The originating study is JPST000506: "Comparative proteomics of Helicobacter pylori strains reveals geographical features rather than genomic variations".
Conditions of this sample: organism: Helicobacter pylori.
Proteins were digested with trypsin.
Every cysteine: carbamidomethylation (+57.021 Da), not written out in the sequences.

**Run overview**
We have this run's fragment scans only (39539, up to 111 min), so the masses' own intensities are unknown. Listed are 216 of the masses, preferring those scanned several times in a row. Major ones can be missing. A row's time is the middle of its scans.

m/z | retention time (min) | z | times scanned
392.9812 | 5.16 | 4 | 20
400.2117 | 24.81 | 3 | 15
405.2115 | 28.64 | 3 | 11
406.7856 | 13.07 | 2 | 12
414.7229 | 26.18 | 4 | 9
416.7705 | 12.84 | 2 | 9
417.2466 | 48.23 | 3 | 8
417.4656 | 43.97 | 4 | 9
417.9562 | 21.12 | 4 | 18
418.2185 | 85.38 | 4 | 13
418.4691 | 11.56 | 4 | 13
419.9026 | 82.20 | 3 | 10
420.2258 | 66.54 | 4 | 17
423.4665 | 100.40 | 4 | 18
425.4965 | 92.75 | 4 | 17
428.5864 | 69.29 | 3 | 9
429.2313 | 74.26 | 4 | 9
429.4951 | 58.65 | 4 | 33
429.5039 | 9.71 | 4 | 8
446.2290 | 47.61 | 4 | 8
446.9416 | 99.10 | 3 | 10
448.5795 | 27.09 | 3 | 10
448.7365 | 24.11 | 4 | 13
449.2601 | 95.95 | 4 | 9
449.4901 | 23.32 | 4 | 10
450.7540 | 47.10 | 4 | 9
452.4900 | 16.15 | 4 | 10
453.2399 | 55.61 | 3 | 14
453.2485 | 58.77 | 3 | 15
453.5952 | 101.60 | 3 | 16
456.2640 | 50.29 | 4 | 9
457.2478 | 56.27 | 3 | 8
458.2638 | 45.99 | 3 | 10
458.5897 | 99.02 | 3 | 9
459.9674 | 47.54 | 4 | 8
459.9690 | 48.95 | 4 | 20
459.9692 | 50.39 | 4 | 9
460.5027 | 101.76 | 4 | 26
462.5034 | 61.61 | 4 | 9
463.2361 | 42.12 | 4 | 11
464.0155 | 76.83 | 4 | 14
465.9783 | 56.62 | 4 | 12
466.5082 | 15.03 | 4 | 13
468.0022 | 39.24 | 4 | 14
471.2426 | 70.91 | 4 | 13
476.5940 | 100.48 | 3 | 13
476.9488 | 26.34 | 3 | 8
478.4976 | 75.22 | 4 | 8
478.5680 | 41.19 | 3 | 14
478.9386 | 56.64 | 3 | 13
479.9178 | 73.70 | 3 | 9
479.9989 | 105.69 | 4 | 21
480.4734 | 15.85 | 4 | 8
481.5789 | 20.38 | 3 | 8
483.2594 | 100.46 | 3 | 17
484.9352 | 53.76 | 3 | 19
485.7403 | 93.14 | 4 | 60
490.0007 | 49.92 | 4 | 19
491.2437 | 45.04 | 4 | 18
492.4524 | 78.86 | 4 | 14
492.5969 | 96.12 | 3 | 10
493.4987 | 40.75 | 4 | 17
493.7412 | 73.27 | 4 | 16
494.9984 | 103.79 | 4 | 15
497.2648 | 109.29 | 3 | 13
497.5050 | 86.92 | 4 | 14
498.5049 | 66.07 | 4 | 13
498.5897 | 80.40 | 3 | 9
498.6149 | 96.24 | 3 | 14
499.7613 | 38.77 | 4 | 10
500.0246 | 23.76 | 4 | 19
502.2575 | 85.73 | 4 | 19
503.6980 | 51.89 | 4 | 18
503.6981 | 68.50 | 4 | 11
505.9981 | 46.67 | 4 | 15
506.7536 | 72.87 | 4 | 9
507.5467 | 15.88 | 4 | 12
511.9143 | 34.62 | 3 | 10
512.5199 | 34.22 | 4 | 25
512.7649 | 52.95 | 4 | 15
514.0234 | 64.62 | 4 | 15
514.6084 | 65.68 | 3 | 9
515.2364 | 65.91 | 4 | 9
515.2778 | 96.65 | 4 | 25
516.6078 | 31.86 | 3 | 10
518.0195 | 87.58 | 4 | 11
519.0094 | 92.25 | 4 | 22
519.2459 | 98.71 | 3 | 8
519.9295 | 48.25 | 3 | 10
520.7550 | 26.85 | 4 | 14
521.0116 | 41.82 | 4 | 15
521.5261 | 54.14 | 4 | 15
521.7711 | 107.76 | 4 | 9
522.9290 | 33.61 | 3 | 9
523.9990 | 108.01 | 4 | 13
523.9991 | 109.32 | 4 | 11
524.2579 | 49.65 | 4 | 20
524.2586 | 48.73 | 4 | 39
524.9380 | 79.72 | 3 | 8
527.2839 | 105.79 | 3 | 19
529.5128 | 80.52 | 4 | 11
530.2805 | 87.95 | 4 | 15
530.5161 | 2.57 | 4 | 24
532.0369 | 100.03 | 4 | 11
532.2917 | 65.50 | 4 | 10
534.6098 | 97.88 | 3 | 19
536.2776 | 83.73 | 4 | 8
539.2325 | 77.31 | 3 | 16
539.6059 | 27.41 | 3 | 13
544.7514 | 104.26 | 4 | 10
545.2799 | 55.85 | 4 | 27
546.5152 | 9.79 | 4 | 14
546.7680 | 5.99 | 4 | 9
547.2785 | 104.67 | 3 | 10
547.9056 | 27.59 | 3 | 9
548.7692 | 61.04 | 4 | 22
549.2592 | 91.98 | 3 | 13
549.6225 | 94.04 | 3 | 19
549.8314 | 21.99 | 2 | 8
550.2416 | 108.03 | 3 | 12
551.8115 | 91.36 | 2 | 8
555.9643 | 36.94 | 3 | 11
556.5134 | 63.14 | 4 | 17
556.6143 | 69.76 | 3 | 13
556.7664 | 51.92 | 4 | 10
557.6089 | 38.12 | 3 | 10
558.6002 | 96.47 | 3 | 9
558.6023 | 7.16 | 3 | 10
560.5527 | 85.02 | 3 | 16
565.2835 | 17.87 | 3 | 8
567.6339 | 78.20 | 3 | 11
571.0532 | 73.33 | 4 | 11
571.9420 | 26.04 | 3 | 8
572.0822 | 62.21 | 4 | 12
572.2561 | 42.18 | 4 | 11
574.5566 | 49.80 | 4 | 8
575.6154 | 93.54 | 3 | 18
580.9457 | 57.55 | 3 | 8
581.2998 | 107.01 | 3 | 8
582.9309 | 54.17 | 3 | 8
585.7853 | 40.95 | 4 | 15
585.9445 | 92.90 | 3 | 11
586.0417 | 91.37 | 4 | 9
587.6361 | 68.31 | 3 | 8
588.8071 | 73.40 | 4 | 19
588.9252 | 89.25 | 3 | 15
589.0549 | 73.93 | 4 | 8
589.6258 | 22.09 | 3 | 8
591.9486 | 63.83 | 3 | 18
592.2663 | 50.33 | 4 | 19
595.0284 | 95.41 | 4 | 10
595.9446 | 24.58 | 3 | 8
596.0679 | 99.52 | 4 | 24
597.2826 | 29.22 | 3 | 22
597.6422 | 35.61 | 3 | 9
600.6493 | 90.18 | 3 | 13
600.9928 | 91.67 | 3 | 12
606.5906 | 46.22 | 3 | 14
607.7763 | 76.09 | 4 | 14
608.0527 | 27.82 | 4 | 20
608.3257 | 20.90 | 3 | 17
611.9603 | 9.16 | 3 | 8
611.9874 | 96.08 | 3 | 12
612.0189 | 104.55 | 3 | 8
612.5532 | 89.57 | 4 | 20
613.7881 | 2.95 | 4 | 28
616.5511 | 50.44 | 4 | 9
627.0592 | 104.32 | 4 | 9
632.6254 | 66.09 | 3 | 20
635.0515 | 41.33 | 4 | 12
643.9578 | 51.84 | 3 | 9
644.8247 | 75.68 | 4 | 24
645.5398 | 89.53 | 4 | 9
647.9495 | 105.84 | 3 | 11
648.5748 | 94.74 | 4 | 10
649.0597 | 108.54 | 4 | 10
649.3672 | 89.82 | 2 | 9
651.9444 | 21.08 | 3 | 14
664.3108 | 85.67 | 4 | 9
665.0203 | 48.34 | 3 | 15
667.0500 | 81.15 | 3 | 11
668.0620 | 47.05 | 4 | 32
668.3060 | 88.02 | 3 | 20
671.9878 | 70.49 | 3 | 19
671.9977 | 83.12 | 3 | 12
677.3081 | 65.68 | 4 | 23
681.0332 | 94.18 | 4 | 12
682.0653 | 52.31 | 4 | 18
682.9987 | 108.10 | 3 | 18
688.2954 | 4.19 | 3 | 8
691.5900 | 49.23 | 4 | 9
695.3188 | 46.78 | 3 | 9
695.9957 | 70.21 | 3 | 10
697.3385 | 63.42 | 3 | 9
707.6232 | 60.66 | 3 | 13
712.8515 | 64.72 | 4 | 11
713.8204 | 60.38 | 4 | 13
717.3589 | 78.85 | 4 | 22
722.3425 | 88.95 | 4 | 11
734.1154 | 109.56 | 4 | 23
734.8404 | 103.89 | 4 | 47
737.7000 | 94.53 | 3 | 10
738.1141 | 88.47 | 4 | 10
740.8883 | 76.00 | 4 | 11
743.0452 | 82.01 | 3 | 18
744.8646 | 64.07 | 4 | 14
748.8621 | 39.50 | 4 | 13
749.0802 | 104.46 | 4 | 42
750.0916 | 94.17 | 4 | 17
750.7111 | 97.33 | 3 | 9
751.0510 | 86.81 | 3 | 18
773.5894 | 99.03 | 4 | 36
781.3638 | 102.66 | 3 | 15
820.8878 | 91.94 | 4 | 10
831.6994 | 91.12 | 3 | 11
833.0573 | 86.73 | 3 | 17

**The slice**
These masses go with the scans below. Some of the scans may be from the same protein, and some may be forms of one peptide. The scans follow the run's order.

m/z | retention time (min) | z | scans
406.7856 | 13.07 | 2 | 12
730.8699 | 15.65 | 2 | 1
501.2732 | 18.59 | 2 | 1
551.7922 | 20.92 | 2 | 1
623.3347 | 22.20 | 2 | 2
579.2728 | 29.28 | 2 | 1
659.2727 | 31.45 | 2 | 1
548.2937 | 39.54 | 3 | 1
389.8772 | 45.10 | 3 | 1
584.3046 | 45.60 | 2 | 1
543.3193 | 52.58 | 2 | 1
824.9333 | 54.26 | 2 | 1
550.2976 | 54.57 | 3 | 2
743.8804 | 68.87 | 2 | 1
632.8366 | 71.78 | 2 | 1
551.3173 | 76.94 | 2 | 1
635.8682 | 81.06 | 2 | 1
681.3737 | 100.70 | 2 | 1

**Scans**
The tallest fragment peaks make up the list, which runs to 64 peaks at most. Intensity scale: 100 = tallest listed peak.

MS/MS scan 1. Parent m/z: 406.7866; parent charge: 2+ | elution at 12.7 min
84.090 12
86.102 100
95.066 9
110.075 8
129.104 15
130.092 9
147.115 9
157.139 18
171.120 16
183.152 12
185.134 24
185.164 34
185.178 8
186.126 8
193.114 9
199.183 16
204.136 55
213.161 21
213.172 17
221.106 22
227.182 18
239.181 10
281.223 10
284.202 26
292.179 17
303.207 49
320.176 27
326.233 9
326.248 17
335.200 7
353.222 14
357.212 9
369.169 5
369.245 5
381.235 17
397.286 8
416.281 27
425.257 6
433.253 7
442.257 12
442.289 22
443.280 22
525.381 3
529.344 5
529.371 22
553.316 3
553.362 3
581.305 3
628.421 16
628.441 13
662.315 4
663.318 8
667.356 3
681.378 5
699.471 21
Peptide: LAVILVGK (0.99)
Identified fragments: y(2) at 204.14 | y(3) at 303.21 | y(4) at 416.28 | b(3) at 284.20 | b(2) at 185.13 | y(5) at 529.37 | y(7) at 699.47 | a(2) at 157.14 | internal VIL at 326.25 | y(1)-H2O at 129.10 | y(6) at 628.44 | y(1)-NH3 at 130.09 | y(1) at 147.12 | y(2)-H2O at 186.13 | b(4) at 397.29

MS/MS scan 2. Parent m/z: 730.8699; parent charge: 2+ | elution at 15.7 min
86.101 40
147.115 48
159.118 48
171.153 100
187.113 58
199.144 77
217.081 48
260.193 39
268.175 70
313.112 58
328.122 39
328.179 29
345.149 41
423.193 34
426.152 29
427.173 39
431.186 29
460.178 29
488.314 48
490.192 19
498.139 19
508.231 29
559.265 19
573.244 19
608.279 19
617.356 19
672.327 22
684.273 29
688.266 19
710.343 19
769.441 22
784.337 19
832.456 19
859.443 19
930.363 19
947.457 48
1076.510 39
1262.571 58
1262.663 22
Peptide: VVSVEDSQELDLK (0.99)
Identified fragments: a(2) at 171.15 | b(2) at 199.14 | b(3)-H2O at 268.18 | y(11) at 1262.57 | y(1) at 147.12 | y(4) at 488.31 | y(8) at 947.46 | y(9) at 1076.51 | y(2) at 260.19 | y(12)-H2O++ at 672.33 | y(5) at 617.36 | y(7) at 832.46

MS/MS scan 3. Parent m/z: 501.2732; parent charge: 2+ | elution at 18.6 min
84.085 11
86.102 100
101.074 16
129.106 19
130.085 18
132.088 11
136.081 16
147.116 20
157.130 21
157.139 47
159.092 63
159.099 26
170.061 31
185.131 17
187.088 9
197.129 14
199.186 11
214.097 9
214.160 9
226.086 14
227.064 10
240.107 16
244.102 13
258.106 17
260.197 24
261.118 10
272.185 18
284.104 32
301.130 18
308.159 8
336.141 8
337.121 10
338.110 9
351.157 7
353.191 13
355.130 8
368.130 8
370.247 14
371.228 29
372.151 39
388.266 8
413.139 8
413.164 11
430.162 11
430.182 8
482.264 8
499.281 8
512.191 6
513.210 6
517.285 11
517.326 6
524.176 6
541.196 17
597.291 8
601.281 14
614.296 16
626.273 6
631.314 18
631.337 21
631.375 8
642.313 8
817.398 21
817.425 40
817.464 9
Peptide: ALWNEQIK (0.99)
Identified fragments: immonium W at 159.09 | y(6) at 817.43 | internal NEQ at 372.15 | y(3)-NH3 at 371.23 | y(2) at 260.20 | a(2) at 157.13 | y(5) at 631.34 | y(1) at 147.12 | y(1)-H2O at 129.11 | y(1)-NH3 at 130.09 | b(2) at 185.13 | immonium Q at 101.07 | b(5) at 614.30 | y(3)-H2O at 370.25 | b(3)-H2O at 353.19 | y(4) at 517.29 | b(5)-NH3 at 597.29 | y(4)-H2O at 499.28 | y(3) at 388.27

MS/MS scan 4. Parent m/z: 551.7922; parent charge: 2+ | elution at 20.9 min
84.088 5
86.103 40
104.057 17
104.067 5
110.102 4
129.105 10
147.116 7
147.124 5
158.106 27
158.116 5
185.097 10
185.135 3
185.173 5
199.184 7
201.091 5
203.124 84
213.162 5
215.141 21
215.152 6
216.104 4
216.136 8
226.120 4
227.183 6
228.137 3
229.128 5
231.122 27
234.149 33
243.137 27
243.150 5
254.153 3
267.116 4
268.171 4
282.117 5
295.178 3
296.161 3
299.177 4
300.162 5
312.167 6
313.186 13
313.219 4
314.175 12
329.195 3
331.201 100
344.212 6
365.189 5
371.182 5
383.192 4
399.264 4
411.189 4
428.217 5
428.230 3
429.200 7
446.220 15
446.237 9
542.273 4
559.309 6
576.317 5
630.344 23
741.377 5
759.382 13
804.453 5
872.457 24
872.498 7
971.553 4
Peptide: MVLEAIDPSK (0.99)
Identified fragments: y(3) at 331.20 | a(2) at 203.12 | y(2) at 234.15 | b(2) at 231.12 | internal LE at 243.14 | y(8) at 872.46 | y(6) at 630.34 | internal LE-CO at 215.14 | a(1) at 104.06 | y(4) at 446.22 | y(3)-H2O at 313.19 | y(7) at 759.38 | y(3)-NH3 at 314.18 | internal PS at 185.10 | y(1)-H2O at 129.11 | y(2)-H2O at 216.14 | y(1) at 147.12 | y(4)-NH3 at 429.20 | y(5) at 559.31 | b(3) at 344.21 | internal EA at 201.09 | y(7)-H2O++ at 371.18 | y(4)-H2O at 428.22 | internal VL at 213.16 | y(7)-H2O at 741.38 | internal AID at 300.16 | y(9) at 971.55 | y(5)-NH3 at 542.27 | y(8)-NH3++ at 428.23

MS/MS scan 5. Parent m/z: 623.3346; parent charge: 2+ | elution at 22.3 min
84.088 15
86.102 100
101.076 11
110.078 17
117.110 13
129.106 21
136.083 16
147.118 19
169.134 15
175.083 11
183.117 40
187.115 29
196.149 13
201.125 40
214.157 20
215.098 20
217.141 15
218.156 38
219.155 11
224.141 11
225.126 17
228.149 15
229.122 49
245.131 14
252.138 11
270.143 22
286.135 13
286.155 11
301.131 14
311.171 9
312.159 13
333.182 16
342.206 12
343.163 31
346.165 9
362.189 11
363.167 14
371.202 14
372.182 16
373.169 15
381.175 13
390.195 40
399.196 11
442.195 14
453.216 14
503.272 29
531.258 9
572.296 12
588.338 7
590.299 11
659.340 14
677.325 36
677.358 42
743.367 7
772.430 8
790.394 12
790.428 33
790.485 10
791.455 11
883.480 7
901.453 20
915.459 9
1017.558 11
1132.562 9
Peptide: IDVQISSIGDAK (0.99)
Identified fragments: b(2) at 229.12 | y(7) at 677.36 | a(2) at 201.13 | y(4) at 390.20 | y(2) at 218.16 | y(8) at 790.43 | internal DVQ at 343.16 | y(5) at 503.27 | y(9)-NH3 at 901.45 | y(1) at 147.12 | y(3) at 333.18 | y(4)-H2O at 372.18 | y(4)-NH3 at 373.17 | y(7)-H2O at 659.34 | internal IGD at 286.14 | y(6)-H2O at 572.30 | y(6) at 590.30 | y(10) at 1017.56 | y(11) at 1132.56 | y(8)-H2O at 772.43 | b(7) at 743.37

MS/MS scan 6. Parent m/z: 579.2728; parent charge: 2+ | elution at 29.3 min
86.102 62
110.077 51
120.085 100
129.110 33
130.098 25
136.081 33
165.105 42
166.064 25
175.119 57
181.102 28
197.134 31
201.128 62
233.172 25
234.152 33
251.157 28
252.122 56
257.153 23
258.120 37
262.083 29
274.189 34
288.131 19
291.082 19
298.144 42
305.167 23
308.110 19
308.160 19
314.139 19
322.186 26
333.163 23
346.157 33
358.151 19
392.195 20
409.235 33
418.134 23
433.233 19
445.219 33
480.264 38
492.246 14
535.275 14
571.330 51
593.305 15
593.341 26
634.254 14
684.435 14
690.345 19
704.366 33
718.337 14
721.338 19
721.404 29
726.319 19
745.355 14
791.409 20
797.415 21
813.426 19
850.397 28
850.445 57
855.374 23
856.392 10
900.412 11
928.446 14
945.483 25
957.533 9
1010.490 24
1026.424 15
Peptide: FCEQLASFR (0.99)
Identified fragments: a(1) at 120.09 | y(7) at 850.45 | y(1) at 175.12 | y(4) at 480.26 | y(3) at 409.24 | y(6)-NH3 at 704.37 | y(6) at 721.40 | y(5) at 593.34 | y(2) at 322.19 | y(8) at 1010.49 | y(2)-NH3 at 305.17 | y(3)-NH3 at 392.20 | b(2) at 308.11

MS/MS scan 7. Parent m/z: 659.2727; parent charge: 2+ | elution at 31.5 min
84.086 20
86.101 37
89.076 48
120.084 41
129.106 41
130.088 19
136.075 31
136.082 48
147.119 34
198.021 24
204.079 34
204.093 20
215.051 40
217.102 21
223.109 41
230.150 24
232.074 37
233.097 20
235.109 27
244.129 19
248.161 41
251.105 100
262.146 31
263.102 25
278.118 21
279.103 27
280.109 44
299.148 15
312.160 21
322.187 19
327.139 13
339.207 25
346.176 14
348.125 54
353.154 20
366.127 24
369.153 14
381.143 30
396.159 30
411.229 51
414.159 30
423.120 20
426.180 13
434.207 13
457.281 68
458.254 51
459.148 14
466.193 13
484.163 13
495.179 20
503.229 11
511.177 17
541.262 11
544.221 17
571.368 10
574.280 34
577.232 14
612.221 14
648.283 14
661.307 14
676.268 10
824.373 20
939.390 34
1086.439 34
Peptide: ACFDYSYYTK (0.99)
Identified fragments: y(3) at 411.23 | y(2) at 248.16 | b(2) at 232.07 | a(2) at 204.08 | y(4) at 574.28 | y(7) at 939.39 | y(8) at 1086.44 | immonium Y at 136.08 | internal YSY at 414.16 | y(2)-H2O at 230.15 | internal DYS at 366.13 | y(6) at 824.37 | y(1)-NH3 at 130.09 | y(5) at 661.31

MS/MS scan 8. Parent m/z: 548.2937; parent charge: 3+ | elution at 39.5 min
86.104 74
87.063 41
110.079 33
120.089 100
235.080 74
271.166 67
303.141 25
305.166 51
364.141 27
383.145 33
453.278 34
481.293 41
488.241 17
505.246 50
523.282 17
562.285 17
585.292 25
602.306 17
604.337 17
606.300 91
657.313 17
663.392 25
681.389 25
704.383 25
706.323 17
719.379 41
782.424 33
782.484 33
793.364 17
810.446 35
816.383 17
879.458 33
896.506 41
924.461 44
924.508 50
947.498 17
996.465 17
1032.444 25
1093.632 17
Peptide: RNPILSENITGLCR (0.90)
Identified fragments: y(5) at 606.30 | y(4) at 505.25 | b(8) at 924.51 | y(6) at 719.38 | b(4) at 481.29 | b(7) at 810.45 | b(6)-H2O at 663.39 | b(6) at 681.39 | y(9)-NH3 at 1032.44 | y(7)-NH3 at 816.38 | y(4)-NH3 at 488.24

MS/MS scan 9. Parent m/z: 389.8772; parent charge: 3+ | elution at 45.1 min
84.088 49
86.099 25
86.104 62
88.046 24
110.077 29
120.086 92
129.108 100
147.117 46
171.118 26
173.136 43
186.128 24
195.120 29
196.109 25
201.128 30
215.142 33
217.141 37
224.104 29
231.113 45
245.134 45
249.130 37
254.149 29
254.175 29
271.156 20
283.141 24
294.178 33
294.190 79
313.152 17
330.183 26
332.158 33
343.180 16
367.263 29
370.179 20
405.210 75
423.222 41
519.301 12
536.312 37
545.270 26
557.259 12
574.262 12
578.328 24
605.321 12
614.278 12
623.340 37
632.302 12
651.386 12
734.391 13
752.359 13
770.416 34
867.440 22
Peptide: DGKPFSLEFK (0.99)
Identified fragments: y(3)-H2O at 405.21 | y(1) at 147.12 | y(3) at 423.22 | y(4) at 536.31 | y(5) at 623.34 | y(6) at 770.42 | y(2) at 294.18 | internal PFS at 332.16 | b(5) at 545.27 | immonium L/I at 86.10 | b(3)-H2O at 283.14 | y(7) at 867.44 | y(4)-NH3 at 519.30 | y(5)-H2O at 605.32 | b(6)-H2O at 614.28 | b(6) at 632.30

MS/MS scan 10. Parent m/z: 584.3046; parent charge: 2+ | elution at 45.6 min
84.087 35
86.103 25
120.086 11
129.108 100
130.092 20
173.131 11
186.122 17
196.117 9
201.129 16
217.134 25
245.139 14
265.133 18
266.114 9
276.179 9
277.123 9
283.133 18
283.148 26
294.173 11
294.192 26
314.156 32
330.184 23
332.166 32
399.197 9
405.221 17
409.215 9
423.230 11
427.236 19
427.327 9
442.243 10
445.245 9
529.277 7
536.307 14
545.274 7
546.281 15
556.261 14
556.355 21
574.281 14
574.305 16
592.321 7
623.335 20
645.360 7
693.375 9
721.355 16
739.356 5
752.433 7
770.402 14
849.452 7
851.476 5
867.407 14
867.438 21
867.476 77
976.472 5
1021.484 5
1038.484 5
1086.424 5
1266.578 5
Same neutral mass as scan 9, in a different charge state. Shared peaks include scan 9's b(5), y(2), y(3), y(4), y(5) and y(6).
Peptide: DGKPFSLEFK (0.99)
Identified fragments: y(7) at 867.48 | y(5) at 623.34 | b(3)-H2O at 283.13 | y(3)-H2O at 405.22 | internal PFSLEF at 721.36 | y(4) at 536.31 | y(6) at 770.40 | internal PFSLE at 574.28 | y(3) at 423.23 | y(2) at 294.17 | internal PFSL at 445.25 | b(5) at 545.27 | y(7)-H2O at 849.45 | b(9) at 1021.48

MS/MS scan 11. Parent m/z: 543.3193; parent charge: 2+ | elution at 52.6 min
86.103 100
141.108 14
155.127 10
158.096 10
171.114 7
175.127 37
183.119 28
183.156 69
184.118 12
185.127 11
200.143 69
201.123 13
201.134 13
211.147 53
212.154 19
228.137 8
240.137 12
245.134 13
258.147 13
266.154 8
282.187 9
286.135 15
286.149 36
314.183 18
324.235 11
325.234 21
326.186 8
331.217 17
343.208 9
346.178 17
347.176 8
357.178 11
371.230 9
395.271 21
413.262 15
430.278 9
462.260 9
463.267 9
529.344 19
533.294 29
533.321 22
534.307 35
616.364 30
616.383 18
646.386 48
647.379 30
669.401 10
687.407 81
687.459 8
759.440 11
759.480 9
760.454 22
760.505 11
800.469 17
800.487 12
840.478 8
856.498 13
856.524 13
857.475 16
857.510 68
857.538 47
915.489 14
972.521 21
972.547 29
Peptide: IGDIASVVGVR (0.99)
Identified fragments: y(7) at 687.41 | p-H2O++ at 534.31 | y(10) at 972.55 | y(5) at 529.34 | y(3)-NH3 at 314.18 | y(6) at 616.38 | y(3) at 331.22 | y(4)-NH3 at 413.26 | b(3) at 286.14 | y(9) at 915.49 | a(3) at 258.15 | y(8) at 800.49 | internal GDIA at 357.18 | y(7)-H2O at 669.40 | y(1)-NH3 at 158.10 | y(4) at 430.28 | internal IASV at 371.23 | b(2) at 171.11
Probable second peptide in the scan: NLPLIAVTSR [z=2] - b(2) at 228.14 | y(4) at 462.26 | y(6) at 646.39 | y(7) at 759.48 | y(8) at 856.52

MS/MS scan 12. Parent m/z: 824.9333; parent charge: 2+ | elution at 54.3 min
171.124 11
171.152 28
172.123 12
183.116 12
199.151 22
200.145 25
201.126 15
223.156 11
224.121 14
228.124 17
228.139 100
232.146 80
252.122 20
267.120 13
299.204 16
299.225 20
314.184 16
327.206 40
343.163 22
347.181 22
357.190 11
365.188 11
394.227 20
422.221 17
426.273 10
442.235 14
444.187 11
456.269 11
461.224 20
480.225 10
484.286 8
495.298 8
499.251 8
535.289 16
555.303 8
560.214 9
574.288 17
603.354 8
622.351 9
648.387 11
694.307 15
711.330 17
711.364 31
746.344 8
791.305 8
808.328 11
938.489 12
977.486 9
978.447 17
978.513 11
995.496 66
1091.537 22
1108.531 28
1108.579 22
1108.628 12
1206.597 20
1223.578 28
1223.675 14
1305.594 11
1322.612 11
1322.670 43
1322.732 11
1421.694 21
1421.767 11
Peptide: GAVVVDIGINHLNDGR (0.99)
Identified fragments: b(3) at 228.14 | y(2) at 232.15 | y(9) at 995.50 | y(12) at 1322.67 | b(4) at 327.21 | y(6) at 711.36 | y(11) at 1223.58 | a(3) at 200.15 | y(10)-NH3 at 1091.54 | internal LND at 343.16 | y(3) at 347.18 | y(10) at 1108.58 | y(4) at 461.22 | y(11)-NH3 at 1206.60 | y(5) at 574.29 | y(9)-NH3 at 978.45 | internal GINH at 422.22 | y(6)-NH3 at 694.31 | y(8) at 938.49 | y(4)-NH3 at 444.19 | y(13) at 1421.77 | b(5) at 426.27 | internal HLND at 480.23 | y(9)-H2O at 977.49

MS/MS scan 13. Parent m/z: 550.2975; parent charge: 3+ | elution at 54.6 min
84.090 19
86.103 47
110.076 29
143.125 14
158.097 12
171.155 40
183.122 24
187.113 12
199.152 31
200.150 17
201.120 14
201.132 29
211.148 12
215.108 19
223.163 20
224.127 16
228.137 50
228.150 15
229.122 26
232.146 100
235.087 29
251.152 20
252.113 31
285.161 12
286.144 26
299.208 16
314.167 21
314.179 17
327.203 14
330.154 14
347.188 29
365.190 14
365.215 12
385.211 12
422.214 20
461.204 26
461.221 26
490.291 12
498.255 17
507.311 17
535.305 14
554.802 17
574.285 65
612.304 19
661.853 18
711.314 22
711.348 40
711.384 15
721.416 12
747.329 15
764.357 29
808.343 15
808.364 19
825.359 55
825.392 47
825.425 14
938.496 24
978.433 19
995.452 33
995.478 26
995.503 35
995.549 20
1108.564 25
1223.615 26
The same neutral mass as scan 12, in a different charge state and at about the same time. The peaks in common include that scan's b(3), b(4), y(2), y(5), y(6), y(9) and y(10).
Peptide: GAVVVDIGINHLNDGR (0.99)
Identified fragments: y(2) at 232.15 | y(5) at 574.29 | b(3) at 228.14 | y(7) at 825.39 | y(6) at 711.35 | y(9) at 995.50 | internal NH at 252.11 | y(6)-H2O++ at 347.19 | internal DIG at 286.14 | y(8)-NH3++ at 461.22 | y(11) at 1223.62 | y(4) at 461.20 | internal DI at 229.12 | y(10) at 1108.56 | b(10) at 938.50 | internal VVD at 314.17 | internal HL at 251.15 | internal GINH at 422.21 | y(7)-NH3 at 808.36 | y(2)-NH3 at 215.11 | y(11)++ at 612.30 | y(12)++ at 661.85 | y(9)++ at 498.26 | y(10)++ at 554.80 | a(4) at 299.21 | b(8) at 711.38 | b(4) at 327.20 | y(3)-NH3 at 330.15 | internal DI-CO at 201.12 | internal INH at 365.19 | internal VDIG at 385.21 | y(1)-NH3 at 158.10

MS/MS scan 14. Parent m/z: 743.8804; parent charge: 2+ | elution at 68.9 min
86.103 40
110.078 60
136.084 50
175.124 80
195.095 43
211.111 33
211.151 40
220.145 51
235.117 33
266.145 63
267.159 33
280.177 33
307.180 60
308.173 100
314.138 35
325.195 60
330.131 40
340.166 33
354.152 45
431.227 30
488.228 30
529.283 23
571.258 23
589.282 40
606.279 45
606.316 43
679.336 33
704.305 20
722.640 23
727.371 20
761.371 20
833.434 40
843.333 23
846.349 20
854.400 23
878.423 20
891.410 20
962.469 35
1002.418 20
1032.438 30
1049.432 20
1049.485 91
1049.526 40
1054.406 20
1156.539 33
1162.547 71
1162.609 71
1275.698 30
Peptide: NPILSENITGLCR (0.99)
Identified fragments: b(3)-NH3 at 308.17 | y(9) at 1049.49 | y(1) at 175.12 | y(10) at 1162.61 | b(3)-H2O at 307.18 | b(3) at 325.20 | y(5) at 606.32 | y(5)-NH3 at 589.28 | y(7) at 833.43 | y(8) at 962.47 | y(11) at 1275.70 | y(3)-NH3 at 431.23 | y(4)-NH3 at 488.23

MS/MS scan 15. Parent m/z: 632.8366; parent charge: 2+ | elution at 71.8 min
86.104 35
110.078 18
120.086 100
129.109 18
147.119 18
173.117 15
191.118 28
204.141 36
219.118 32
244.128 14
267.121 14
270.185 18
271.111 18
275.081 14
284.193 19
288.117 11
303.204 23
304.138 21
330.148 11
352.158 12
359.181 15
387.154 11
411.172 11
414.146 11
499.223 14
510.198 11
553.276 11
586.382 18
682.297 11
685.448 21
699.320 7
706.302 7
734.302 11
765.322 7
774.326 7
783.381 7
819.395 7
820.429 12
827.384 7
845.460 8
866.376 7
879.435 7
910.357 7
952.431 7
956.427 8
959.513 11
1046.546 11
Peptide: AFSNCVGLLVGK (0.99)
Identified fragments: y(2) at 204.14 | b(2) at 219.12 | a(2) at 191.12 | y(3) at 303.20 | y(7) at 685.45 | internal GLL at 284.19 | y(6) at 586.38 | y(10) at 1046.55 | y(9) at 959.51 | y(8) at 845.46

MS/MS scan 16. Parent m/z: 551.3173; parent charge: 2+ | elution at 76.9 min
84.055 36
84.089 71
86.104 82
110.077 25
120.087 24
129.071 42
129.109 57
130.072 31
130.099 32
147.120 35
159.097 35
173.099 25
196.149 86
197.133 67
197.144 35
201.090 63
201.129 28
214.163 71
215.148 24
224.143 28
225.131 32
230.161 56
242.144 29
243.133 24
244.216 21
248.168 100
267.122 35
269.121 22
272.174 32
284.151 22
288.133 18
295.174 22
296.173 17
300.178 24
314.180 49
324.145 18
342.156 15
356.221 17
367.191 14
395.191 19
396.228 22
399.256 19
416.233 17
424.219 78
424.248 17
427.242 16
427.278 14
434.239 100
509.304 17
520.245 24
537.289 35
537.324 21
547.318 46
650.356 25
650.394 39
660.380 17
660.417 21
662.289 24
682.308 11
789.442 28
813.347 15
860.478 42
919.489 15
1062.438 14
Peptide: QIAEILWTK (0.99)
Identified fragments: y(3) at 434.24 | y(2) at 248.17 | b(4)-H2O at 424.22 | a(2) at 214.16 | y(4) at 547.32 | y(7) at 860.48 | b(6)-H2O at 650.39 | b(5)-H2O at 537.29 | b(2)-NH3 at 225.13 | b(2) at 242.14 | b(2)-H2O at 224.14 | y(6) at 789.44 | b(3)-H2O at 295.17 | y(5) at 660.42 | y(3)-H2O at 416.23

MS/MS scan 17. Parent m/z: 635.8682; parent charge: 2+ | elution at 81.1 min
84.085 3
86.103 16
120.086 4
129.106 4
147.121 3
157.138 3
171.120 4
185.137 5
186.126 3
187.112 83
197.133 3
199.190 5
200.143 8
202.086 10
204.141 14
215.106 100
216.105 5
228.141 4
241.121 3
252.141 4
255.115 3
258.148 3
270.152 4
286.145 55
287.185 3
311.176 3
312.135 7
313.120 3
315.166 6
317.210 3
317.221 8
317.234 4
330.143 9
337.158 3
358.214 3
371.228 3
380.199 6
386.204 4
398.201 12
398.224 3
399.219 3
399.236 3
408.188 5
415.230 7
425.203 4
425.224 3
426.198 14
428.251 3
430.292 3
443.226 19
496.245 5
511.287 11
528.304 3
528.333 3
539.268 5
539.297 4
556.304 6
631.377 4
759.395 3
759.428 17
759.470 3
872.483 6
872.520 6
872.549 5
Peptide: DVAIIGASNIIGK (0.99)
Identified fragments: b(2) at 215.11 | a(2) at 187.11 | b(3) at 286.15 | y(8) at 759.43 | y(2) at 204.14 | internal SN at 202.09 | internal GASN at 330.14 | y(3) at 317.22 | internal SNI at 315.17 | y(9) at 872.52 | b(2) 13C at 216.11 | y(6) at 631.38 | internal ASNI at 386.20 | b(4) at 399.22 | a(3) at 258.15 | y(8)-H2O++ at 371.23 | y(9)-NH3++ at 428.25 | y(2)-H2O at 186.13 | y(4) at 430.29

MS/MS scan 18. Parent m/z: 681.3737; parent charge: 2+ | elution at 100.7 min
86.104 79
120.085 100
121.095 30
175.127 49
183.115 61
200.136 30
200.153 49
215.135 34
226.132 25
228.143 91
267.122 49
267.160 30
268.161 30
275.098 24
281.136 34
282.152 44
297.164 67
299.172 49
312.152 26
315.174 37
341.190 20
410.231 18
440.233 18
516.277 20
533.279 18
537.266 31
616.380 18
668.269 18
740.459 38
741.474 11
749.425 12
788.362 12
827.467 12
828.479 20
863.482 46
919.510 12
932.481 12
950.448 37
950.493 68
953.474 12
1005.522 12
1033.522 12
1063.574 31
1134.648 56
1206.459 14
Peptide: NLALSGGLVFSQR (0.99)
Identified fragments: b(2) at 228.14 | y(9) at 950.49 | y(11) at 1134.65 | b(3) at 299.17 | y(8) at 863.48 | b(3)-NH3 at 282.15 | y(4) at 537.27 | y(10) at 1063.57 | a(2) at 200.14 | y(6) at 749.43 | y(9)-H2O at 932.48

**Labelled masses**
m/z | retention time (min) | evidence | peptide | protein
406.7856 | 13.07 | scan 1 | LAVILVGK | folD
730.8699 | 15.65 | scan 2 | VVSVEDSQELDLK | virB11
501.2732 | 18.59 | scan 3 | ALWNEQIK | a variant or close relative of purB
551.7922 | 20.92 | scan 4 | MVLEAIDPSK | a variant or close relative of folD
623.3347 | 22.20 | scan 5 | IDVQISSIGDAK | flgI
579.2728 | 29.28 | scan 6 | FCEQLASFR | virB11
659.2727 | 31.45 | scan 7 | ACFDYSYYTK | purB
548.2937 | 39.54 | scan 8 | RNPILSENITGLCR | purB
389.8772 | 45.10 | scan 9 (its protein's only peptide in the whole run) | DGKPFSLEFK | Outer-membrane lipoprotein carrier protein (A0A1A9HER1) (rests on one peptide)
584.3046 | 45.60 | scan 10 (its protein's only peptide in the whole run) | DGKPFSLEFK | Outer-membrane lipoprotein carrier protein (A0A1A9HER1) (rests on one peptide)
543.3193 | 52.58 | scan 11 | IGDIASVVGVR | flgI
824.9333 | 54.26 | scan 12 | GAVVVDIGINHLNDGR | folD
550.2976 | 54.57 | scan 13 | GAVVVDIGINHLNDGR | folD
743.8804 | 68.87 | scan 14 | NPILSENITGLCR | purB
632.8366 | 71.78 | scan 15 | AFSNCVGLLVGK | virB11
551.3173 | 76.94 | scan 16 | QIAEILWTK | virB11
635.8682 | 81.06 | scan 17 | DVAIIGASNIIGK | folD
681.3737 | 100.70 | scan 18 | NLALSGGLVFSQR | purB

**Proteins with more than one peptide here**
- Scans 1, 4, 12, 13 and 17: 4 peptides of Bifunctional protein FolD (folD, P56467) or of its close relatives.
- Scans 2, 6, 15 and 16: 4 peptides of VirB11 protein (virB11, A0A377IPD8). These scans cover residues 61-69, 168-192 and 294-302 of its 304 residues.
- Scans 3, 7, 8, 14 and 18: 5 peptides of Adenylosuccinate lyase (purB, Q9ZKA2) or of its close relatives.
- Scans 5 and 11: 2 peptides of Flagellar P-ring protein (flgI, A0ABD7CBP7). These scans cover residues 22-32 and 101-112 of its 342 residues.